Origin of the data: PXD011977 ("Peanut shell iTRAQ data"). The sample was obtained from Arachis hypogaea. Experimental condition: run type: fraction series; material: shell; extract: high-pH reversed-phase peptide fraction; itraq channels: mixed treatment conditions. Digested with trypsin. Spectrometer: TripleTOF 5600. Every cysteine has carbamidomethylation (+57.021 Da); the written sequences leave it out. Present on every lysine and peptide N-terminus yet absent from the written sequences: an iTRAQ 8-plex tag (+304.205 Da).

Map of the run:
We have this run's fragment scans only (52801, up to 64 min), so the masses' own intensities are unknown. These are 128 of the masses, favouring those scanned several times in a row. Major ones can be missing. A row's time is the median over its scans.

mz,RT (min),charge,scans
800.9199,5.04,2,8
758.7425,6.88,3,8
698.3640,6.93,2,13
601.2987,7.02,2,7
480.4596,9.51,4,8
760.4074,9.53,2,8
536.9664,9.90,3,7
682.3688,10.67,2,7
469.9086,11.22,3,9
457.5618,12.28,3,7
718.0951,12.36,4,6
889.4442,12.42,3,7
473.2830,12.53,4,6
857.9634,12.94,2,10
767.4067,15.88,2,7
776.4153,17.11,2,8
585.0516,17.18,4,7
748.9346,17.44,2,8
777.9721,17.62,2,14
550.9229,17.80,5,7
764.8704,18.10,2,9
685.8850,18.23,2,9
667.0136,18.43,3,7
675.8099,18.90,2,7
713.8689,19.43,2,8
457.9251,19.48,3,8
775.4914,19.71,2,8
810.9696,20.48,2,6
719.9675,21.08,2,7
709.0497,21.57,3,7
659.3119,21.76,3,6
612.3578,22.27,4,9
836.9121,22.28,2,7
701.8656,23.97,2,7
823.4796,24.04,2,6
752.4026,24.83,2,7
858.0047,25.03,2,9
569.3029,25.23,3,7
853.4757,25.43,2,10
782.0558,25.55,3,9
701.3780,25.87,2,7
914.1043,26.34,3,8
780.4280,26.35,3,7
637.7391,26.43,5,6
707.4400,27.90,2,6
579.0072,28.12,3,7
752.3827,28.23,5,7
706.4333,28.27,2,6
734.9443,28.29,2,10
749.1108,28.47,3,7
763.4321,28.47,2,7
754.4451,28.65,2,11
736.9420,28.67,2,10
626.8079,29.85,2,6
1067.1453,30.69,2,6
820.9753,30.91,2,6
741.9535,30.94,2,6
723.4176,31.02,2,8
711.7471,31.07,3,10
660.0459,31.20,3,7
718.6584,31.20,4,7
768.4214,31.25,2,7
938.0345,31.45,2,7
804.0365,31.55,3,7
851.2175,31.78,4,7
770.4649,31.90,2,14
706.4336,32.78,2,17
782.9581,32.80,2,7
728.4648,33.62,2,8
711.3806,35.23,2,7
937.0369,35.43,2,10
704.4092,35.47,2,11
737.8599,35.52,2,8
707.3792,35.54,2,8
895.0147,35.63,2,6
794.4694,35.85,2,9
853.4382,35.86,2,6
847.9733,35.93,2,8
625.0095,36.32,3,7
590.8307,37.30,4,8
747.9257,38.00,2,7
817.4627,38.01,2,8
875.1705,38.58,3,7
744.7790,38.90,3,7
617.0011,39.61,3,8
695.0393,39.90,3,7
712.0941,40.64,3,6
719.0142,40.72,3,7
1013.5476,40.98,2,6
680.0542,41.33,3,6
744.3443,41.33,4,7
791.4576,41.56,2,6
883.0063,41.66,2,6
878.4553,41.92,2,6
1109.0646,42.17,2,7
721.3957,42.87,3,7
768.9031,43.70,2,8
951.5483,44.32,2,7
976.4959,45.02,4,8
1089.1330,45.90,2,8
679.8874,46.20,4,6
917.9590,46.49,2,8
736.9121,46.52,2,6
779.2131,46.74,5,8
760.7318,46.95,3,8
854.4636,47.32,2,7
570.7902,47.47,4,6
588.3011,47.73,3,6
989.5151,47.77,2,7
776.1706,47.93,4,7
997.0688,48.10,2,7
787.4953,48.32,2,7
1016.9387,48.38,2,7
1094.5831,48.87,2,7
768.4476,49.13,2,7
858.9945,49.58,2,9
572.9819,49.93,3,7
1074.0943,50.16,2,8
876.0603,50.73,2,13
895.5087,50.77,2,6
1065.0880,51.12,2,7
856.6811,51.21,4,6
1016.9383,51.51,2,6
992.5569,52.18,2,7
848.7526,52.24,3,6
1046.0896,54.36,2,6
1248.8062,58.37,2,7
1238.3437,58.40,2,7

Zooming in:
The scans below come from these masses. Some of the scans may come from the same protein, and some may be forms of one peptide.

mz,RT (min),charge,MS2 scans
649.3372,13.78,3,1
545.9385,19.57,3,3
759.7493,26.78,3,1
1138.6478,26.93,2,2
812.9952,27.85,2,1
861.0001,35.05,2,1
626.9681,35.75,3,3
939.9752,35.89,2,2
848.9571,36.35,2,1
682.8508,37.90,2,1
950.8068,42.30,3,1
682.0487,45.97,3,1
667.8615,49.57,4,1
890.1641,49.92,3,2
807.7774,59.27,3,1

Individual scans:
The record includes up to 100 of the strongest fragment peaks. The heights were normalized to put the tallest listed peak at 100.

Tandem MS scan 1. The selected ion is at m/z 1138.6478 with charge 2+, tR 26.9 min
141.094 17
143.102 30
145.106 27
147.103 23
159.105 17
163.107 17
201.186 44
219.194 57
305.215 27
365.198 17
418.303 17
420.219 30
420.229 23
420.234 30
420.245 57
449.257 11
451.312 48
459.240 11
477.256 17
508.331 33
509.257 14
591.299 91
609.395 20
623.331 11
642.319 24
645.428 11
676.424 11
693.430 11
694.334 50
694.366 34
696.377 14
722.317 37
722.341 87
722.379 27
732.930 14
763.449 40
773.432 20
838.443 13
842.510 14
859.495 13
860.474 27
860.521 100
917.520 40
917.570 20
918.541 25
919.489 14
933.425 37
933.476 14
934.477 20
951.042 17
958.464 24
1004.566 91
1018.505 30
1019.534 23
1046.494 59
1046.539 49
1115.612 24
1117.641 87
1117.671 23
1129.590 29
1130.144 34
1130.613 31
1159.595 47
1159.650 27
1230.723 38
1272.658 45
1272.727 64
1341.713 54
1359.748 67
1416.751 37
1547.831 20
Annotated peaks: 451.312: y1, 508.331: y2, 609.395: y3, 763.449: y5, 860.521: y6, 917.520: y7, 1004.566: y8, 1117.641: y9, 1230.723: y10, 420.234: b1, 477.256: b2, 591.299: b3, 722.341: b4, 933.425: b6, 1046.539: b7, 1159.595: b8, 1272.658: b9, 1359.748: b10, 1416.751: b11, 842.510: y6-H2O, 459.240: b2-H2O, 1341.713: b10-H2O, 449.257: a2
Possible sequences: {"DGNMPNLILSGPPGTGK": "99%"}
Source protein: AAA+ ATPase domain-containing protein (Ahy_A01g002334, A0A445EQV1)

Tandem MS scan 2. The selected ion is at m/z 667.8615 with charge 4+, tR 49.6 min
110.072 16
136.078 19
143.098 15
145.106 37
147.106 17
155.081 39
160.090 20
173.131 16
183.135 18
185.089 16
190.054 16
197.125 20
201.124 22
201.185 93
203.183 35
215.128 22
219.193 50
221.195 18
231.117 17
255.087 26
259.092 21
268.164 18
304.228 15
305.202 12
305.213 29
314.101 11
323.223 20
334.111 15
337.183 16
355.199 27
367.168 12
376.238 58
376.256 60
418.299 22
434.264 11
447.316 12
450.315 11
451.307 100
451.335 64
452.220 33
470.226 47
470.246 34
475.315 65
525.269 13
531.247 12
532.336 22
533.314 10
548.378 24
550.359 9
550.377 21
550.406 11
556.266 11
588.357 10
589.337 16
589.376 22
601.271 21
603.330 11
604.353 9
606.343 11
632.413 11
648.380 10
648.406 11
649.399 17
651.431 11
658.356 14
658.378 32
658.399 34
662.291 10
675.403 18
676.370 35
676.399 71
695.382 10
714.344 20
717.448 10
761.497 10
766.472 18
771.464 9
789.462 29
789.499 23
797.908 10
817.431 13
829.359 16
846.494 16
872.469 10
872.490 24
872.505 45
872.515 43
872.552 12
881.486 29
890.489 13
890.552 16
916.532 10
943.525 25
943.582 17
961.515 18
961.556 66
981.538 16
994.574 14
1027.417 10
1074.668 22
Annotated peaks: 451.307: y1, 550.377: y2, 651.431: y3, 766.472: y4, 881.486: y5, 994.574: y6, 797.908: y12 2+, 376.256: b1, 475.315: b2, 532.336: b3, 676.399: b5, 789.462: b6, 961.556: b8, 658.378: b5-H2O, 771.464: b6-H2O, 872.515: b7-H2O, 447.316: a2, 268.164: int IPG, 305.213: cleaved tag
Possible sequences: {"AVGGSLTAIPGISDMIDDTVK": "99%"}
Source protein: Synaptotagmin (Ahy_A02g005277, A0A445E687)

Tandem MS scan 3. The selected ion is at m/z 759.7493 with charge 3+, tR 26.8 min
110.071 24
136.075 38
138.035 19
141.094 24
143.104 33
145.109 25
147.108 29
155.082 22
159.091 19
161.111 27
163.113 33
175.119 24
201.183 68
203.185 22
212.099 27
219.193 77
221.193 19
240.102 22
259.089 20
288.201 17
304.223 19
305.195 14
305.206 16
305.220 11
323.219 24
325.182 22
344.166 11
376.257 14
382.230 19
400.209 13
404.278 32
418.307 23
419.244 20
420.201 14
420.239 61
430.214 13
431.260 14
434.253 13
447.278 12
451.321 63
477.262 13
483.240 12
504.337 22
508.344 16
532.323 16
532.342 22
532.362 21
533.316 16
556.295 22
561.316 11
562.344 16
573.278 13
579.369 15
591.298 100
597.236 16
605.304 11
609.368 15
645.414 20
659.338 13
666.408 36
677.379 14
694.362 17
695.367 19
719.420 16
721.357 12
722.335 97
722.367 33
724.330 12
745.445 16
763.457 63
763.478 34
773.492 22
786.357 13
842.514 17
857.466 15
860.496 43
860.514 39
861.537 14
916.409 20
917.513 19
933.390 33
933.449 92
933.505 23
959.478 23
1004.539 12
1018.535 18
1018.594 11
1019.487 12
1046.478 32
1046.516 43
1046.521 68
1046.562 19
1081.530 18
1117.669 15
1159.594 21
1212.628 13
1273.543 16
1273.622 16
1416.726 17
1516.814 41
Annotated peaks: 451.321: y1, 508.344: y2, 305.195: y3 2+, 666.408: y4, 763.457: y5, 382.230: y5 2+, 860.514: y6, 1117.669: y9, 420.239: b1, 477.262: b2, 591.298: b3, 722.335: b4, 933.449: b6, 1046.521: b7, 1159.594: b8, 1416.726: b11, 745.445: y5-H2O, 842.514: y6-H2O, 916.409: b6-NH3
Possible sequences: {"DGNMPNLILSGPPGTGK selected as M+1": "99%"}
Source protein: AAA+ ATPase domain-containing protein (Ahy_A01g002334, A0A445EQV1)

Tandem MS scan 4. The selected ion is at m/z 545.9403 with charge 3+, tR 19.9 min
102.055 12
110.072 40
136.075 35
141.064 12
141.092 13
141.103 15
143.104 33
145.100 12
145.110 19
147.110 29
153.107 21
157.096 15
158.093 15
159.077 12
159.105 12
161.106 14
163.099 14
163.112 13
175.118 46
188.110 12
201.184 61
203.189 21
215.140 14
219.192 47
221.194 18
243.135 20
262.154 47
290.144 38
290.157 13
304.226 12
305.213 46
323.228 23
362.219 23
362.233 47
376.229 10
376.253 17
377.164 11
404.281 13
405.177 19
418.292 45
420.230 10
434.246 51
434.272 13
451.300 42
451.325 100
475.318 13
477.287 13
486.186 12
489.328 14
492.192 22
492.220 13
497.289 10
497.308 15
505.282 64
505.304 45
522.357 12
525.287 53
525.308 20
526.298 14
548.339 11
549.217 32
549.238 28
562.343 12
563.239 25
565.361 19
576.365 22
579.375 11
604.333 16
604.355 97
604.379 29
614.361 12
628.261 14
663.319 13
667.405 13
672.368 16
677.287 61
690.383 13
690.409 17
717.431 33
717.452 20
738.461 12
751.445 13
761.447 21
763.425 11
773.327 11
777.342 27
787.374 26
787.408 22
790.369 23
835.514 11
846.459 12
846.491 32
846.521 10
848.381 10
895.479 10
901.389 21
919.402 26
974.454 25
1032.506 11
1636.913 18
Annotated peaks: 175.118: y1, 290.144: y2, 405.177: y3, 563.239: y5, 677.287: y6, 790.369: y7, 919.402: y8, 1032.506: y9, 604.355: b3, 717.452: b4, 846.491: b5, 158.093: y1-NH3, 773.327: y7-NH3, 901.389: y8-H2O, 576.365: a3, 102.055: Imm-E, 305.213: cleaved tag
Possible sequences: {"EAVLELNASDDR": "99%"}
Source protein: AAA+ ATPase domain-containing protein (Ahy_A01g002334, A0A445EQV1)

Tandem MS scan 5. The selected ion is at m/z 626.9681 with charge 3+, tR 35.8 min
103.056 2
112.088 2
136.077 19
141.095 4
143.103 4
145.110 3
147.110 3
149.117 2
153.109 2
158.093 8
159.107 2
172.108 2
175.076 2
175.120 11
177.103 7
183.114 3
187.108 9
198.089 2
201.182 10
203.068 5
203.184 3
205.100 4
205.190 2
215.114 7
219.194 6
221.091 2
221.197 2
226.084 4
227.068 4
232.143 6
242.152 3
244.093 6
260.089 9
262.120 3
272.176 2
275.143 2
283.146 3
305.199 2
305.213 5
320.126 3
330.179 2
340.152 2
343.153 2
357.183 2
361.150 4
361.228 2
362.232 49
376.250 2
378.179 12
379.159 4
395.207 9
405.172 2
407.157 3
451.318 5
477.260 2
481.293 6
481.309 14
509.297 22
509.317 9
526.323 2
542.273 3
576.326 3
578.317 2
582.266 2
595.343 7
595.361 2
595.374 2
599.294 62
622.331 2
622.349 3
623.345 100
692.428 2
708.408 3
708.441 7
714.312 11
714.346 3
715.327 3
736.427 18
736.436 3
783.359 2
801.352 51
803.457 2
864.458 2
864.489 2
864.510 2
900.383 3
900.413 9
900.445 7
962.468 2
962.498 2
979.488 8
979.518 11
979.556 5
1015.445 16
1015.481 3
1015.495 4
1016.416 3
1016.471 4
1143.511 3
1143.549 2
Annotated peaks: 175.120: y1, 232.143: y2, 395.207: y3, 542.273: y4, 599.294: y5, 714.312: y6, 801.352: y7, 900.413: y8, 1015.445: y9, 1143.511: y10, 362.232: b1, 509.297: b2, 623.345: b3, 736.427: b4, 864.489: b5, 979.518: b6, 158.093: y1-NH3, 215.114: y2-NH3, 378.179: y3-NH3, 582.266: y5-NH3, 962.498: b6-NH3, 481.309: a2, 595.343: a3, 187.108: int VS, 203.068: int SD, 221.091: int YG, 242.152: int LQ, 244.093: int QD, 260.089: int SDG, 262.120: int FN, 320.126: int DGF, 407.157: int SDGF, 112.088: Imm-R-NH3, 136.077: Imm-Y, 305.213: cleaved tag
Possible sequences: {"GFNLQDVSDGFYGR": "99%"}
Source protein: a variant or close relative of Methanethiol oxidase (Ahy_B04g069106, A0A444ZBQ0)

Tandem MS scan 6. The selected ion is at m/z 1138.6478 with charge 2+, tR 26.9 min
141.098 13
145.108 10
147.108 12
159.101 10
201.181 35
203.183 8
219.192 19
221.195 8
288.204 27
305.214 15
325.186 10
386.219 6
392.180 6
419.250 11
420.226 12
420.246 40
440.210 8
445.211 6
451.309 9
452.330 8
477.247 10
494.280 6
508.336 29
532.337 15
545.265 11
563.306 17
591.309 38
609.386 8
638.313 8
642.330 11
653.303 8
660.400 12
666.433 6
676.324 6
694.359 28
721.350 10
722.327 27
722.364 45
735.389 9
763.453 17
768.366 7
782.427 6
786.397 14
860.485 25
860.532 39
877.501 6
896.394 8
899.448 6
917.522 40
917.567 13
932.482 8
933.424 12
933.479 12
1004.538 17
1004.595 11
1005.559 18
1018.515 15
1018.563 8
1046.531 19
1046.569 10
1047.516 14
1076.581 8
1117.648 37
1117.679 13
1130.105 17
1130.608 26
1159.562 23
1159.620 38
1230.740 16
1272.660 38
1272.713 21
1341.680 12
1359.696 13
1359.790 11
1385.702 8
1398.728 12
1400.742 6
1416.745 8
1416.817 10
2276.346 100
The same precursor as scan 1 and at about the same time. The peaks in common include scan 1's b8, b11, y2, y3, y5, y7, y9 and y10.
Annotated peaks: 508.336: y2, 609.386: y3, 763.453: y5, 917.522: y7, 1117.648: y9, 1230.740: y10, 420.246: b1, 591.309: b3, 933.424: b6, 1046.531: b7, 1159.620: b8, 1272.713: b9, 1416.745: b11, 494.280: y8-NH3 2+, 1398.728: b11-H2O, 563.306: a3, 1130.105: prec-NH3 2+, 325.186: int PNL, 305.214: cleaved tag, 1130.608: prec-NH3 2+ isotope
Possible sequences: {"DGNMPNLILSGPPGTGK": "99%"}
Source protein: AAA+ ATPase domain-containing protein (Ahy_A01g002334, A0A445EQV1)

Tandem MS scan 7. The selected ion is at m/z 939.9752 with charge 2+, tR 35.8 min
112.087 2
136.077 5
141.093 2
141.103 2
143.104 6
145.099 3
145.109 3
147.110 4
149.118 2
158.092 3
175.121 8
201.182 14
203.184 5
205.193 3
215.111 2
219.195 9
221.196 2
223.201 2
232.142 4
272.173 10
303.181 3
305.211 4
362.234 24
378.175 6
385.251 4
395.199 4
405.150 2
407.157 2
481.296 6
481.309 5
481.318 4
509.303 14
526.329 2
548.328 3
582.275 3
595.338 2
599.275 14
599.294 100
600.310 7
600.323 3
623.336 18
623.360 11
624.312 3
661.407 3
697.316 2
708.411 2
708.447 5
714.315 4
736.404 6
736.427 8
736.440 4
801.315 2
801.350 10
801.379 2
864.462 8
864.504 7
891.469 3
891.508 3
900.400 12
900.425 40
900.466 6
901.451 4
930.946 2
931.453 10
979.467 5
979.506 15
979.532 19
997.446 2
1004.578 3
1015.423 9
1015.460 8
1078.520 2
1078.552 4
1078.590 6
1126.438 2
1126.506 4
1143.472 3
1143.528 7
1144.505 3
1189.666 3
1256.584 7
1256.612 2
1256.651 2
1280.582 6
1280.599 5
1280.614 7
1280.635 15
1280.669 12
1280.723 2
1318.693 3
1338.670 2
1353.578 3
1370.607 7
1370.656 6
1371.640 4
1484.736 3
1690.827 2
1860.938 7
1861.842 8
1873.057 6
Same neutral mass as scan 5, in a different charge state and at about the same time. The peaks in common include that scan's y2, y3, y5, y6, y7, y8, y9 and y10.
Annotated peaks: 175.121: y1, 232.142: y2, 395.199: y3, 599.294: y5, 714.315: y6, 801.350: y7, 900.425: y8, 1015.460: y9, 1143.528: y10, 1256.584: y11, 1370.656: y12, 362.234: b1, 509.303: b2, 623.336: b3, 736.427: b4, 864.504: b5, 979.506: b6, 1078.590: b7, 1280.635: b9, 1484.736: b11, 158.092: y1-NH3, 215.111: y2-NH3, 378.175: y3-NH3, 582.275: y5-NH3, 997.446: y9-H2O, 481.309: a2, 930.946: prec-H2O 2+, 931.453: prec-NH3 2+, 407.157: int SDGF, 112.087: Imm-R-NH3, 136.077: Imm-Y, 305.211: cleaved tag
Possible sequences: {"GFNLQDVSDGFYGR": "99%"}
Source protein: a variant or close relative of Methanethiol oxidase (Ahy_B04g069106, A0A444ZBQ0)

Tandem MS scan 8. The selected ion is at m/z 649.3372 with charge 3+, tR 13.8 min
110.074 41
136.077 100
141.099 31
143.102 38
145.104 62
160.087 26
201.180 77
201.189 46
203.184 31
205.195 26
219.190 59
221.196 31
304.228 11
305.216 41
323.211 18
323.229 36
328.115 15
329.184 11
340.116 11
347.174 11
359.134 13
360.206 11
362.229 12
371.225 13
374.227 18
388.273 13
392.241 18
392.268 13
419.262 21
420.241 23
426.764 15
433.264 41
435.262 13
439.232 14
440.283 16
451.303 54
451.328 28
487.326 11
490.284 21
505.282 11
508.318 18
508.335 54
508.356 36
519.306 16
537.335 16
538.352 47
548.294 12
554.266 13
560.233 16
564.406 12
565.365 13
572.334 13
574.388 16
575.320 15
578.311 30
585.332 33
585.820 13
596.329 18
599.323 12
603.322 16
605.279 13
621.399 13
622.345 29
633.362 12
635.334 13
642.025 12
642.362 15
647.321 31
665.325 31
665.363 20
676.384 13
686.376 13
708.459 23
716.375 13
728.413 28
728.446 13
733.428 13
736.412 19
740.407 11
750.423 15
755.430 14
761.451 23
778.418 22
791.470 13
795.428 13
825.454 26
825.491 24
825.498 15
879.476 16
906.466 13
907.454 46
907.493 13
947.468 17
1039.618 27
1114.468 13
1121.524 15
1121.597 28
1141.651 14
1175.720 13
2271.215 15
Annotated peaks: 160.087: y3 2+, 585.820: y9 2+, 642.362: y10 2+, 362.229: b1, 419.262: b2, 548.294: b3, 907.454: b6, 791.470: y5-NH3, 633.362: y10-H2O 2+, 305.216: cleaved tag
Possible sequences: {"GGEDIMGSSKGGSR": "35%"}
Source protein: Neuroguidin (Ahy_A07g033361, A0A445C9A0), if the peptide is right

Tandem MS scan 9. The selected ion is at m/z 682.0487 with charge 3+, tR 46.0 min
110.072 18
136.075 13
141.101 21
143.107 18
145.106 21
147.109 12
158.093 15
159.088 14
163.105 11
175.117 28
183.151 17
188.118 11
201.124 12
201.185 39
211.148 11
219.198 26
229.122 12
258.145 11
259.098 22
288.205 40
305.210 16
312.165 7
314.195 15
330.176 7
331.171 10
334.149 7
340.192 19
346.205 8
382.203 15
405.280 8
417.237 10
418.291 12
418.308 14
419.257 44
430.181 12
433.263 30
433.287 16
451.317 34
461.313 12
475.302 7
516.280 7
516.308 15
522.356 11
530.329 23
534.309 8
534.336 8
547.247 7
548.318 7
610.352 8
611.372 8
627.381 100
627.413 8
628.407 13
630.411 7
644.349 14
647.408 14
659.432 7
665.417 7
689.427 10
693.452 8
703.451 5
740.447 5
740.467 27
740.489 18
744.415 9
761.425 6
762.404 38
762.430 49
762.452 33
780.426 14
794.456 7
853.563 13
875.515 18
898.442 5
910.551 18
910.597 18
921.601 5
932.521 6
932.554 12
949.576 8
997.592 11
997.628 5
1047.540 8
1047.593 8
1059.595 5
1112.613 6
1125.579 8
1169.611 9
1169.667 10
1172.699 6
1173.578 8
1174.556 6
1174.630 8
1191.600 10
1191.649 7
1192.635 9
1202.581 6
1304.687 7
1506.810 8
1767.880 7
Annotated peaks: 175.117: y1, 288.205: y2, 530.329: y4, 627.381: y5, 314.195: y5 2+, 740.467: y6, 853.563: y7, 997.592: y9, 1112.613: y10, 1169.667: y11, 433.263: b1, 534.309: b2, 647.408: b3, 762.430: b4, 875.515: b5, 932.521: b6, 1191.600: b9, 1304.687: b10, 158.093: y1-NH3, 610.352: y5-NH3, 516.308: b2-H2O, 744.415: b4-H2O, 405.280: a1, 258.145: int SGL, 305.210: cleaved tag
Possible sequences: {"QTLDLGDSGLLPLEIR": "99%"}
Source protein: a variant or close relative of Methanethiol oxidase (Ahy_B04g069106, A0A444ZBQ0)

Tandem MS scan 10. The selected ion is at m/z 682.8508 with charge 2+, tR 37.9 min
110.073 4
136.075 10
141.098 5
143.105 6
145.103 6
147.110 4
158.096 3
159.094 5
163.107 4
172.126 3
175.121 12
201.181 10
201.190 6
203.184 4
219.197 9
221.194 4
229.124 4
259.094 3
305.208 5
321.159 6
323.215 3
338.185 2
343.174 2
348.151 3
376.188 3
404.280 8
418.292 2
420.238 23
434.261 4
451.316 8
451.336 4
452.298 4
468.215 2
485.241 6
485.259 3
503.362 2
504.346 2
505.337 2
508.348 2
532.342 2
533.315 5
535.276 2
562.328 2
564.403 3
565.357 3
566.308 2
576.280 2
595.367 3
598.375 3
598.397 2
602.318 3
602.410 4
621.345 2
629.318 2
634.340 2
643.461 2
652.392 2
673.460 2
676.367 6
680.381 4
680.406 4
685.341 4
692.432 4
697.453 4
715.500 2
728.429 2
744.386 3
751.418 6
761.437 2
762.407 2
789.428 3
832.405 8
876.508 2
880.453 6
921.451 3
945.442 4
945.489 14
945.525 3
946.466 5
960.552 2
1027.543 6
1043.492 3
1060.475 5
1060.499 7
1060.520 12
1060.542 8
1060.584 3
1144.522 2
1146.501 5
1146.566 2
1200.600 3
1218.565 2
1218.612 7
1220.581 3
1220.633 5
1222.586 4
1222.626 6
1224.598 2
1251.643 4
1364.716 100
Annotated peaks: 175.121: y1, 338.185: y2, 485.259: y3, 685.341: y5, 343.174: y5 2+, 832.405: y6, 945.489: y7, 420.238: b1, 533.315: b2, 680.381: b3, 751.418: b4, 1027.543: b6, 158.096: y1-NH3, 321.159: y2-NH3, 505.337: a2, 652.392: a3, 1364.716: prec, 136.075: Imm-Y
Possible sequences: {"DLFAEFYR": "99%"}
Source protein: Cullin-1 (Ahy_A04g020744, A0A445DIE9)

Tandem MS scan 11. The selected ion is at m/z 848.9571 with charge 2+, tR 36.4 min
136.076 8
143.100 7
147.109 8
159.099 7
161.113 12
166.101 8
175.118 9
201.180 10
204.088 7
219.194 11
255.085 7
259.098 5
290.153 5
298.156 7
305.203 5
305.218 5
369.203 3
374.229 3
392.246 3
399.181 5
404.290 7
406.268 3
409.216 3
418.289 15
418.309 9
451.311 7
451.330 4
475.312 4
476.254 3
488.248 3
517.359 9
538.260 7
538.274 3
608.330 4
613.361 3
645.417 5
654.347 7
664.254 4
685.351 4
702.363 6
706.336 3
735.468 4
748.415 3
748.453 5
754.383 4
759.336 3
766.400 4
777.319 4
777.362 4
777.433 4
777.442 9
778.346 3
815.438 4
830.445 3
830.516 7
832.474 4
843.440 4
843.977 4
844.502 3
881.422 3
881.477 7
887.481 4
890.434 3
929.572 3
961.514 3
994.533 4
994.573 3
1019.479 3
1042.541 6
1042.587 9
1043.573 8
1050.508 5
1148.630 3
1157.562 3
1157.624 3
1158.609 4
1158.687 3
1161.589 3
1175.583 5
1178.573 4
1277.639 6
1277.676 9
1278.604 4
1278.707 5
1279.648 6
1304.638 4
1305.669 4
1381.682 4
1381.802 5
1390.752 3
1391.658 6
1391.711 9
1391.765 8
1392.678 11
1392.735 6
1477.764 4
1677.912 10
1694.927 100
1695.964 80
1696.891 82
Annotated peaks: -
Possible sequences: unknown

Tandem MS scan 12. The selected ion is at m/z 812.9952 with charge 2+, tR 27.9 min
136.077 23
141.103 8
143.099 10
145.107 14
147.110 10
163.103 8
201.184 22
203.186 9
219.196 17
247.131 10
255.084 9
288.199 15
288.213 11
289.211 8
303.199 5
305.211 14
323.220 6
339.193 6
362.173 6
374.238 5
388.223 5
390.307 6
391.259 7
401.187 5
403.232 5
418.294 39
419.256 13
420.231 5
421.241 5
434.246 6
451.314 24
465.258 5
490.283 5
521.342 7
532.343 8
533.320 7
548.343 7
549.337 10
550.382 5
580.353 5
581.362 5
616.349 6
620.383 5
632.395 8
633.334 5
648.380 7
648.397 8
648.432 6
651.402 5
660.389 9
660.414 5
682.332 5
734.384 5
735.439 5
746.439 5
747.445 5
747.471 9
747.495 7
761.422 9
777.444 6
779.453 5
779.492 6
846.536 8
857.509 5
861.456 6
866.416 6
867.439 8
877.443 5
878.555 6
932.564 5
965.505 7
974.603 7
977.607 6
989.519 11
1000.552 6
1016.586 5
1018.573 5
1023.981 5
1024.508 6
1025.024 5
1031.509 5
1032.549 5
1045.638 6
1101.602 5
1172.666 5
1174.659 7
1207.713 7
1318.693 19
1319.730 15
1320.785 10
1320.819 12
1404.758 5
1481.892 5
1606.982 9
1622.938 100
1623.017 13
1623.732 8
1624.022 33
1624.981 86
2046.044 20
Annotated peaks: 451.314: y1, 580.353: y2, 651.402: y3, 779.453: y4, 977.607: y6, 1207.713: y8, 418.294: b1, 549.337: b2, 648.397: b3, 747.471: b4, 846.536: b5, 974.603: b6, 1045.638: b7, 1174.659: b8, 390.307: a1, 521.342: a2, 1624.981: prec, 305.211: cleaved tag
Possible sequences: {"LMVVVQAEK": "99%"}
Source protein: AAA+ ATPase domain-containing protein (Ahy_A01g002334, A0A445EQV1)

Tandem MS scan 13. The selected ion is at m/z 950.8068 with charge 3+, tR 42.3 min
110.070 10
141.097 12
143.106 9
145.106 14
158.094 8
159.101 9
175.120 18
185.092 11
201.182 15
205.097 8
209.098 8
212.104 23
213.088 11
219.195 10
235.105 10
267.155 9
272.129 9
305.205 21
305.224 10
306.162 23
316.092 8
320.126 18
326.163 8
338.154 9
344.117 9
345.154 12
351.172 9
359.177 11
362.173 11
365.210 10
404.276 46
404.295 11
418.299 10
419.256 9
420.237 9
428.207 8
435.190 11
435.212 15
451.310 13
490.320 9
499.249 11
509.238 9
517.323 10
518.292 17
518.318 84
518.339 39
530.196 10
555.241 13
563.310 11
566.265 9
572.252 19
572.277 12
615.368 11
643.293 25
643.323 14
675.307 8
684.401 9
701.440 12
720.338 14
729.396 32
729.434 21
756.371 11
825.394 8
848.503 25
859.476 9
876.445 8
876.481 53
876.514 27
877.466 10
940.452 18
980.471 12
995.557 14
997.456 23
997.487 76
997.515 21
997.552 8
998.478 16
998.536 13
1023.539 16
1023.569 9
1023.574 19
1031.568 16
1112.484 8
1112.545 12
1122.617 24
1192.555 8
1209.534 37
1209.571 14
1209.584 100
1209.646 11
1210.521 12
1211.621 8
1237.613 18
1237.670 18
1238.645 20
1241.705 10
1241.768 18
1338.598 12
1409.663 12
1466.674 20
Annotated peaks: 175.120: y1, 306.162: y2, 572.252: y4, 643.293: y5, 756.371: y6, 940.452: y8, 997.487: y9, 499.249: y9 2+, 1209.571: y11, 1338.598: y12, 1409.663: y13, 1466.674: y14, 404.276: b1, 518.318: b2, 615.368: b3, 729.434: b4, 876.481: b5, 1023.569: b6, 1122.617: b7, 1237.670: b8, 158.094: y1-NH3, 209.098: y3-H2O 2+, 555.241: y4-NH3, 825.394: y7-H2O, 980.471: y9-NH3, 1192.555: y11-NH3, 859.476: b5-NH3, 490.320: a2, 995.557: a6, 1209.646: a8, 509.238: int FFVD, 110.070: Imm-H
Possible sequences: {"VNPNFFVDFGAEPDGPSLAHEMR": "99%"}
Source protein: Methanethiol oxidase (Ahy_B04g069106, A0A444ZBQ0)

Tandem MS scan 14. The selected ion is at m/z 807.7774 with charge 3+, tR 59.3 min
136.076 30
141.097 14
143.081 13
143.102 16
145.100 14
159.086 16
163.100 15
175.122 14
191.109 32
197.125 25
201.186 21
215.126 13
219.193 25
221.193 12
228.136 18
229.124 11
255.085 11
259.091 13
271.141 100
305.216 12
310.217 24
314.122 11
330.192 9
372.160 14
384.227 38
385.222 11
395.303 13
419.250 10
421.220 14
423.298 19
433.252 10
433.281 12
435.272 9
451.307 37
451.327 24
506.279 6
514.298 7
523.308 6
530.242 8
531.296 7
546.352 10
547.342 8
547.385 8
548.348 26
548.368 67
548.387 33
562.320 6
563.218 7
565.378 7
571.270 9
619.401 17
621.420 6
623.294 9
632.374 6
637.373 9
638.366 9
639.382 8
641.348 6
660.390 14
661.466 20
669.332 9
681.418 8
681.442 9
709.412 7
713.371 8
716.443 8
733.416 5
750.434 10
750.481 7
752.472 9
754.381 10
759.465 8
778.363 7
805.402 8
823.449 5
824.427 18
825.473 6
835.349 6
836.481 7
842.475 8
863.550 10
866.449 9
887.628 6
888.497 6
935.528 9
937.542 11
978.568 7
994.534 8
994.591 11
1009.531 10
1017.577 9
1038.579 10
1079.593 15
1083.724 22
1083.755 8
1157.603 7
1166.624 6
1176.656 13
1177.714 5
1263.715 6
Annotated peaks: 175.122: y1, 435.272: y3, 637.373: y5, 863.550: y7, 978.568: y8, 1079.593: y9, 1176.656: y10, 1263.715: y11, 546.352: b2, 709.412: b3, 937.542: b5, 994.534: b6, 1157.603: b7, 733.416: y6-NH3, 531.296: y9-H2O 2+, 681.418: a3, 136.076: Imm-Y
Possible sequences: {"QLYDLGYSPTDIITTIFR selected as M+1": "80%"}
Source protein: AAA+ ATPase domain-containing protein (Ahy_A01g002334, A0A445EQV1), if the peptide is right

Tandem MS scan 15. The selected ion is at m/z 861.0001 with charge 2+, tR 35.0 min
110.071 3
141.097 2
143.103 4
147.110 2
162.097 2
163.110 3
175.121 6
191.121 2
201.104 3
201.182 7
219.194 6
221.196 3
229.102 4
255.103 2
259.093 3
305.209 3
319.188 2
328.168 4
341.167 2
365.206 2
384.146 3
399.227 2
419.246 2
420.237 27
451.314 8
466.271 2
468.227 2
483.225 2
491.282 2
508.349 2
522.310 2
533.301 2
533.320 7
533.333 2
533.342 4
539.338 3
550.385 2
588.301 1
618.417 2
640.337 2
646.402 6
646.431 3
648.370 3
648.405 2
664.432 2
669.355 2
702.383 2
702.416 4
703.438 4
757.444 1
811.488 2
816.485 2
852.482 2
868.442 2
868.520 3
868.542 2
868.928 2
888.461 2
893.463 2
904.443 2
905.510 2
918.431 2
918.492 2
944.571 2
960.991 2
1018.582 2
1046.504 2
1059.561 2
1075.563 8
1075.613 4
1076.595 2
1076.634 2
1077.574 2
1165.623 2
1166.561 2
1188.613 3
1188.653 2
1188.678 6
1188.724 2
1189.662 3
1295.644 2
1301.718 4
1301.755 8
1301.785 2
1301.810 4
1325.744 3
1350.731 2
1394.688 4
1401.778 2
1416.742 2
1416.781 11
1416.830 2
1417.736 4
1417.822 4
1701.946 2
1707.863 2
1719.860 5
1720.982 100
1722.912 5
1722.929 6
Annotated peaks: 175.121: y1, 648.370: y5, 1018.582: y8, 1188.678: y10, 1301.755: y11, 420.237: b1, 533.320: b2, 646.402: b3, 703.438: b4, 944.571: b6, 888.461: y7-NH3, 618.417: a3, 852.482: prec-NH3 2+, 1720.982: prec
Possible sequences: {"DIIGLQEQVFVR": "99%"}
Source protein: Cullin-1 (Ahy_A04g020744, A0A445DIE9)

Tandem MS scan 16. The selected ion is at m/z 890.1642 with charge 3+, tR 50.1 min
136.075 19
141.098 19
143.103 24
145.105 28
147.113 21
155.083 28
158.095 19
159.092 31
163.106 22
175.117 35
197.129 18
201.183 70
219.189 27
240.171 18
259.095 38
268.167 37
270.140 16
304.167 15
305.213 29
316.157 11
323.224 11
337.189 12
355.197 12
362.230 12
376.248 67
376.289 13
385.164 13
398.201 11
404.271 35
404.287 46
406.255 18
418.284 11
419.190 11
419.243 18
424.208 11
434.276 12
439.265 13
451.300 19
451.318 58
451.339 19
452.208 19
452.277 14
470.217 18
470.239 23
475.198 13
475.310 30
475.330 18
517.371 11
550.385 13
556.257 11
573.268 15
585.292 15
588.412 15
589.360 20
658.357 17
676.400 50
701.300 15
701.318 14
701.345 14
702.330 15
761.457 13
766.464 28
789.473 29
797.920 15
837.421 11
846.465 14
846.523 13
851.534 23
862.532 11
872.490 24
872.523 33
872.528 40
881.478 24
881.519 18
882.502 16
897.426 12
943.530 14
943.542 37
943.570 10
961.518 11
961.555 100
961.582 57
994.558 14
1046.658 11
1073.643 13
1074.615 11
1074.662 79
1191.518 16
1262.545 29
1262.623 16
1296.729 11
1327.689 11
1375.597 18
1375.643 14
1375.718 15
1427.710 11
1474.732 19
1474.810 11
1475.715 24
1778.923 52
Same neutral mass as scan 2, at another charge. The peaks in common include that scan's b6, b8, y1, y2, y4, y5, y6 and y12 2+.
Annotated peaks: 451.318: y1, 550.385: y2, 766.464: y4, 881.478: y5, 994.558: y6, 1327.689: y9, 797.920: y12 2+, 1778.923: y14, 376.248: b1, 475.310: b2, 589.360: b4, 676.400: b5, 789.473: b6, 961.555: b8, 1074.662: b9, 872.523: b7-H2O, 943.542: b8-H2O, 268.167: int IPG, 355.197: int PGIS, 305.213: cleaved tag
Possible sequences: {"AVGGSLTAIPGISDMIDDTVK": "99%"}
Source protein: Synaptotagmin (Ahy_A02g005277, A0A445E687)

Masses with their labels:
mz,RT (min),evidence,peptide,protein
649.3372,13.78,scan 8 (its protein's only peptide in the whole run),GGEDIMGSSKGGSR (only a guess),"Neuroguidin (A0A445C9A0), if the peptide is right (rests on one peptide)"
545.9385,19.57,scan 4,EAVLELNASDDR,AAA+ ATPase domain-containing protein (A0A445EQV1)
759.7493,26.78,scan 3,DGNMPNLILSGPPGTGK selected as M+1,AAA+ ATPase domain-containing protein (A0A445EQV1)
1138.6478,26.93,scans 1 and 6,DGNMPNLILSGPPGTGK,AAA+ ATPase domain-containing protein (A0A445EQV1)
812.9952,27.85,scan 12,LMVVVQAEK,AAA+ ATPase domain-containing protein (A0A445EQV1)
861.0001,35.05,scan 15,DIIGLQEQVFVR,Cullin-1 (A0A445DIE9)
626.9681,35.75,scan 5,GFNLQDVSDGFYGR,a variant or close relative of Methanethiol oxidase (A0A444ZBQ0)
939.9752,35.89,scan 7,GFNLQDVSDGFYGR,a variant or close relative of Methanethiol oxidase (A0A444ZBQ0)
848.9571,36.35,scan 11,unknown,-
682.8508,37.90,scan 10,DLFAEFYR,Cullin-1 (A0A445DIE9)
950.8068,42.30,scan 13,VNPNFFVDFGAEPDGPSLAHEMR,Methanethiol oxidase (A0A444ZBQ0)
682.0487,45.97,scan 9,QTLDLGDSGLLPLEIR,a variant or close relative of Methanethiol oxidase (A0A444ZBQ0)
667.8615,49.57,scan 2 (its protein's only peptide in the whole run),AVGGSLTAIPGISDMIDDTVK,Synaptotagmin (A0A445E687) (rests on one peptide)
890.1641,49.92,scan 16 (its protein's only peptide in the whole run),AVGGSLTAIPGISDMIDDTVK,Synaptotagmin (A0A445E687) (rests on one peptide)
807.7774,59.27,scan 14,QLYDLGYSPTDIITTIFR selected as M+1 (uncertain),"AAA+ ATPase domain-containing protein (A0A445EQV1), if the peptide is right"

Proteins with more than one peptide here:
- Scans 1, 3, 4, 6 and 12: 3 peptides of AAA+ ATPase domain-containing protein (Ahy_A01g002334, A0A445EQV1). These scans cover residues 43-59, 77-88 and 179-187 of its 363 residues. Scan 14 may belong here too.
- Scans 5, 7, 9 and 13: 3 peptides of Methanethiol oxidase (Ahy_B04g069106, A0A444ZBQ0) or of its close relatives.
- Scans 10 and 15: 2 peptides of Cullin-1 (Ahy_A04g020744, A0A445DIE9). These scans cover residues 357-368 and 455-462 of its 766 residues.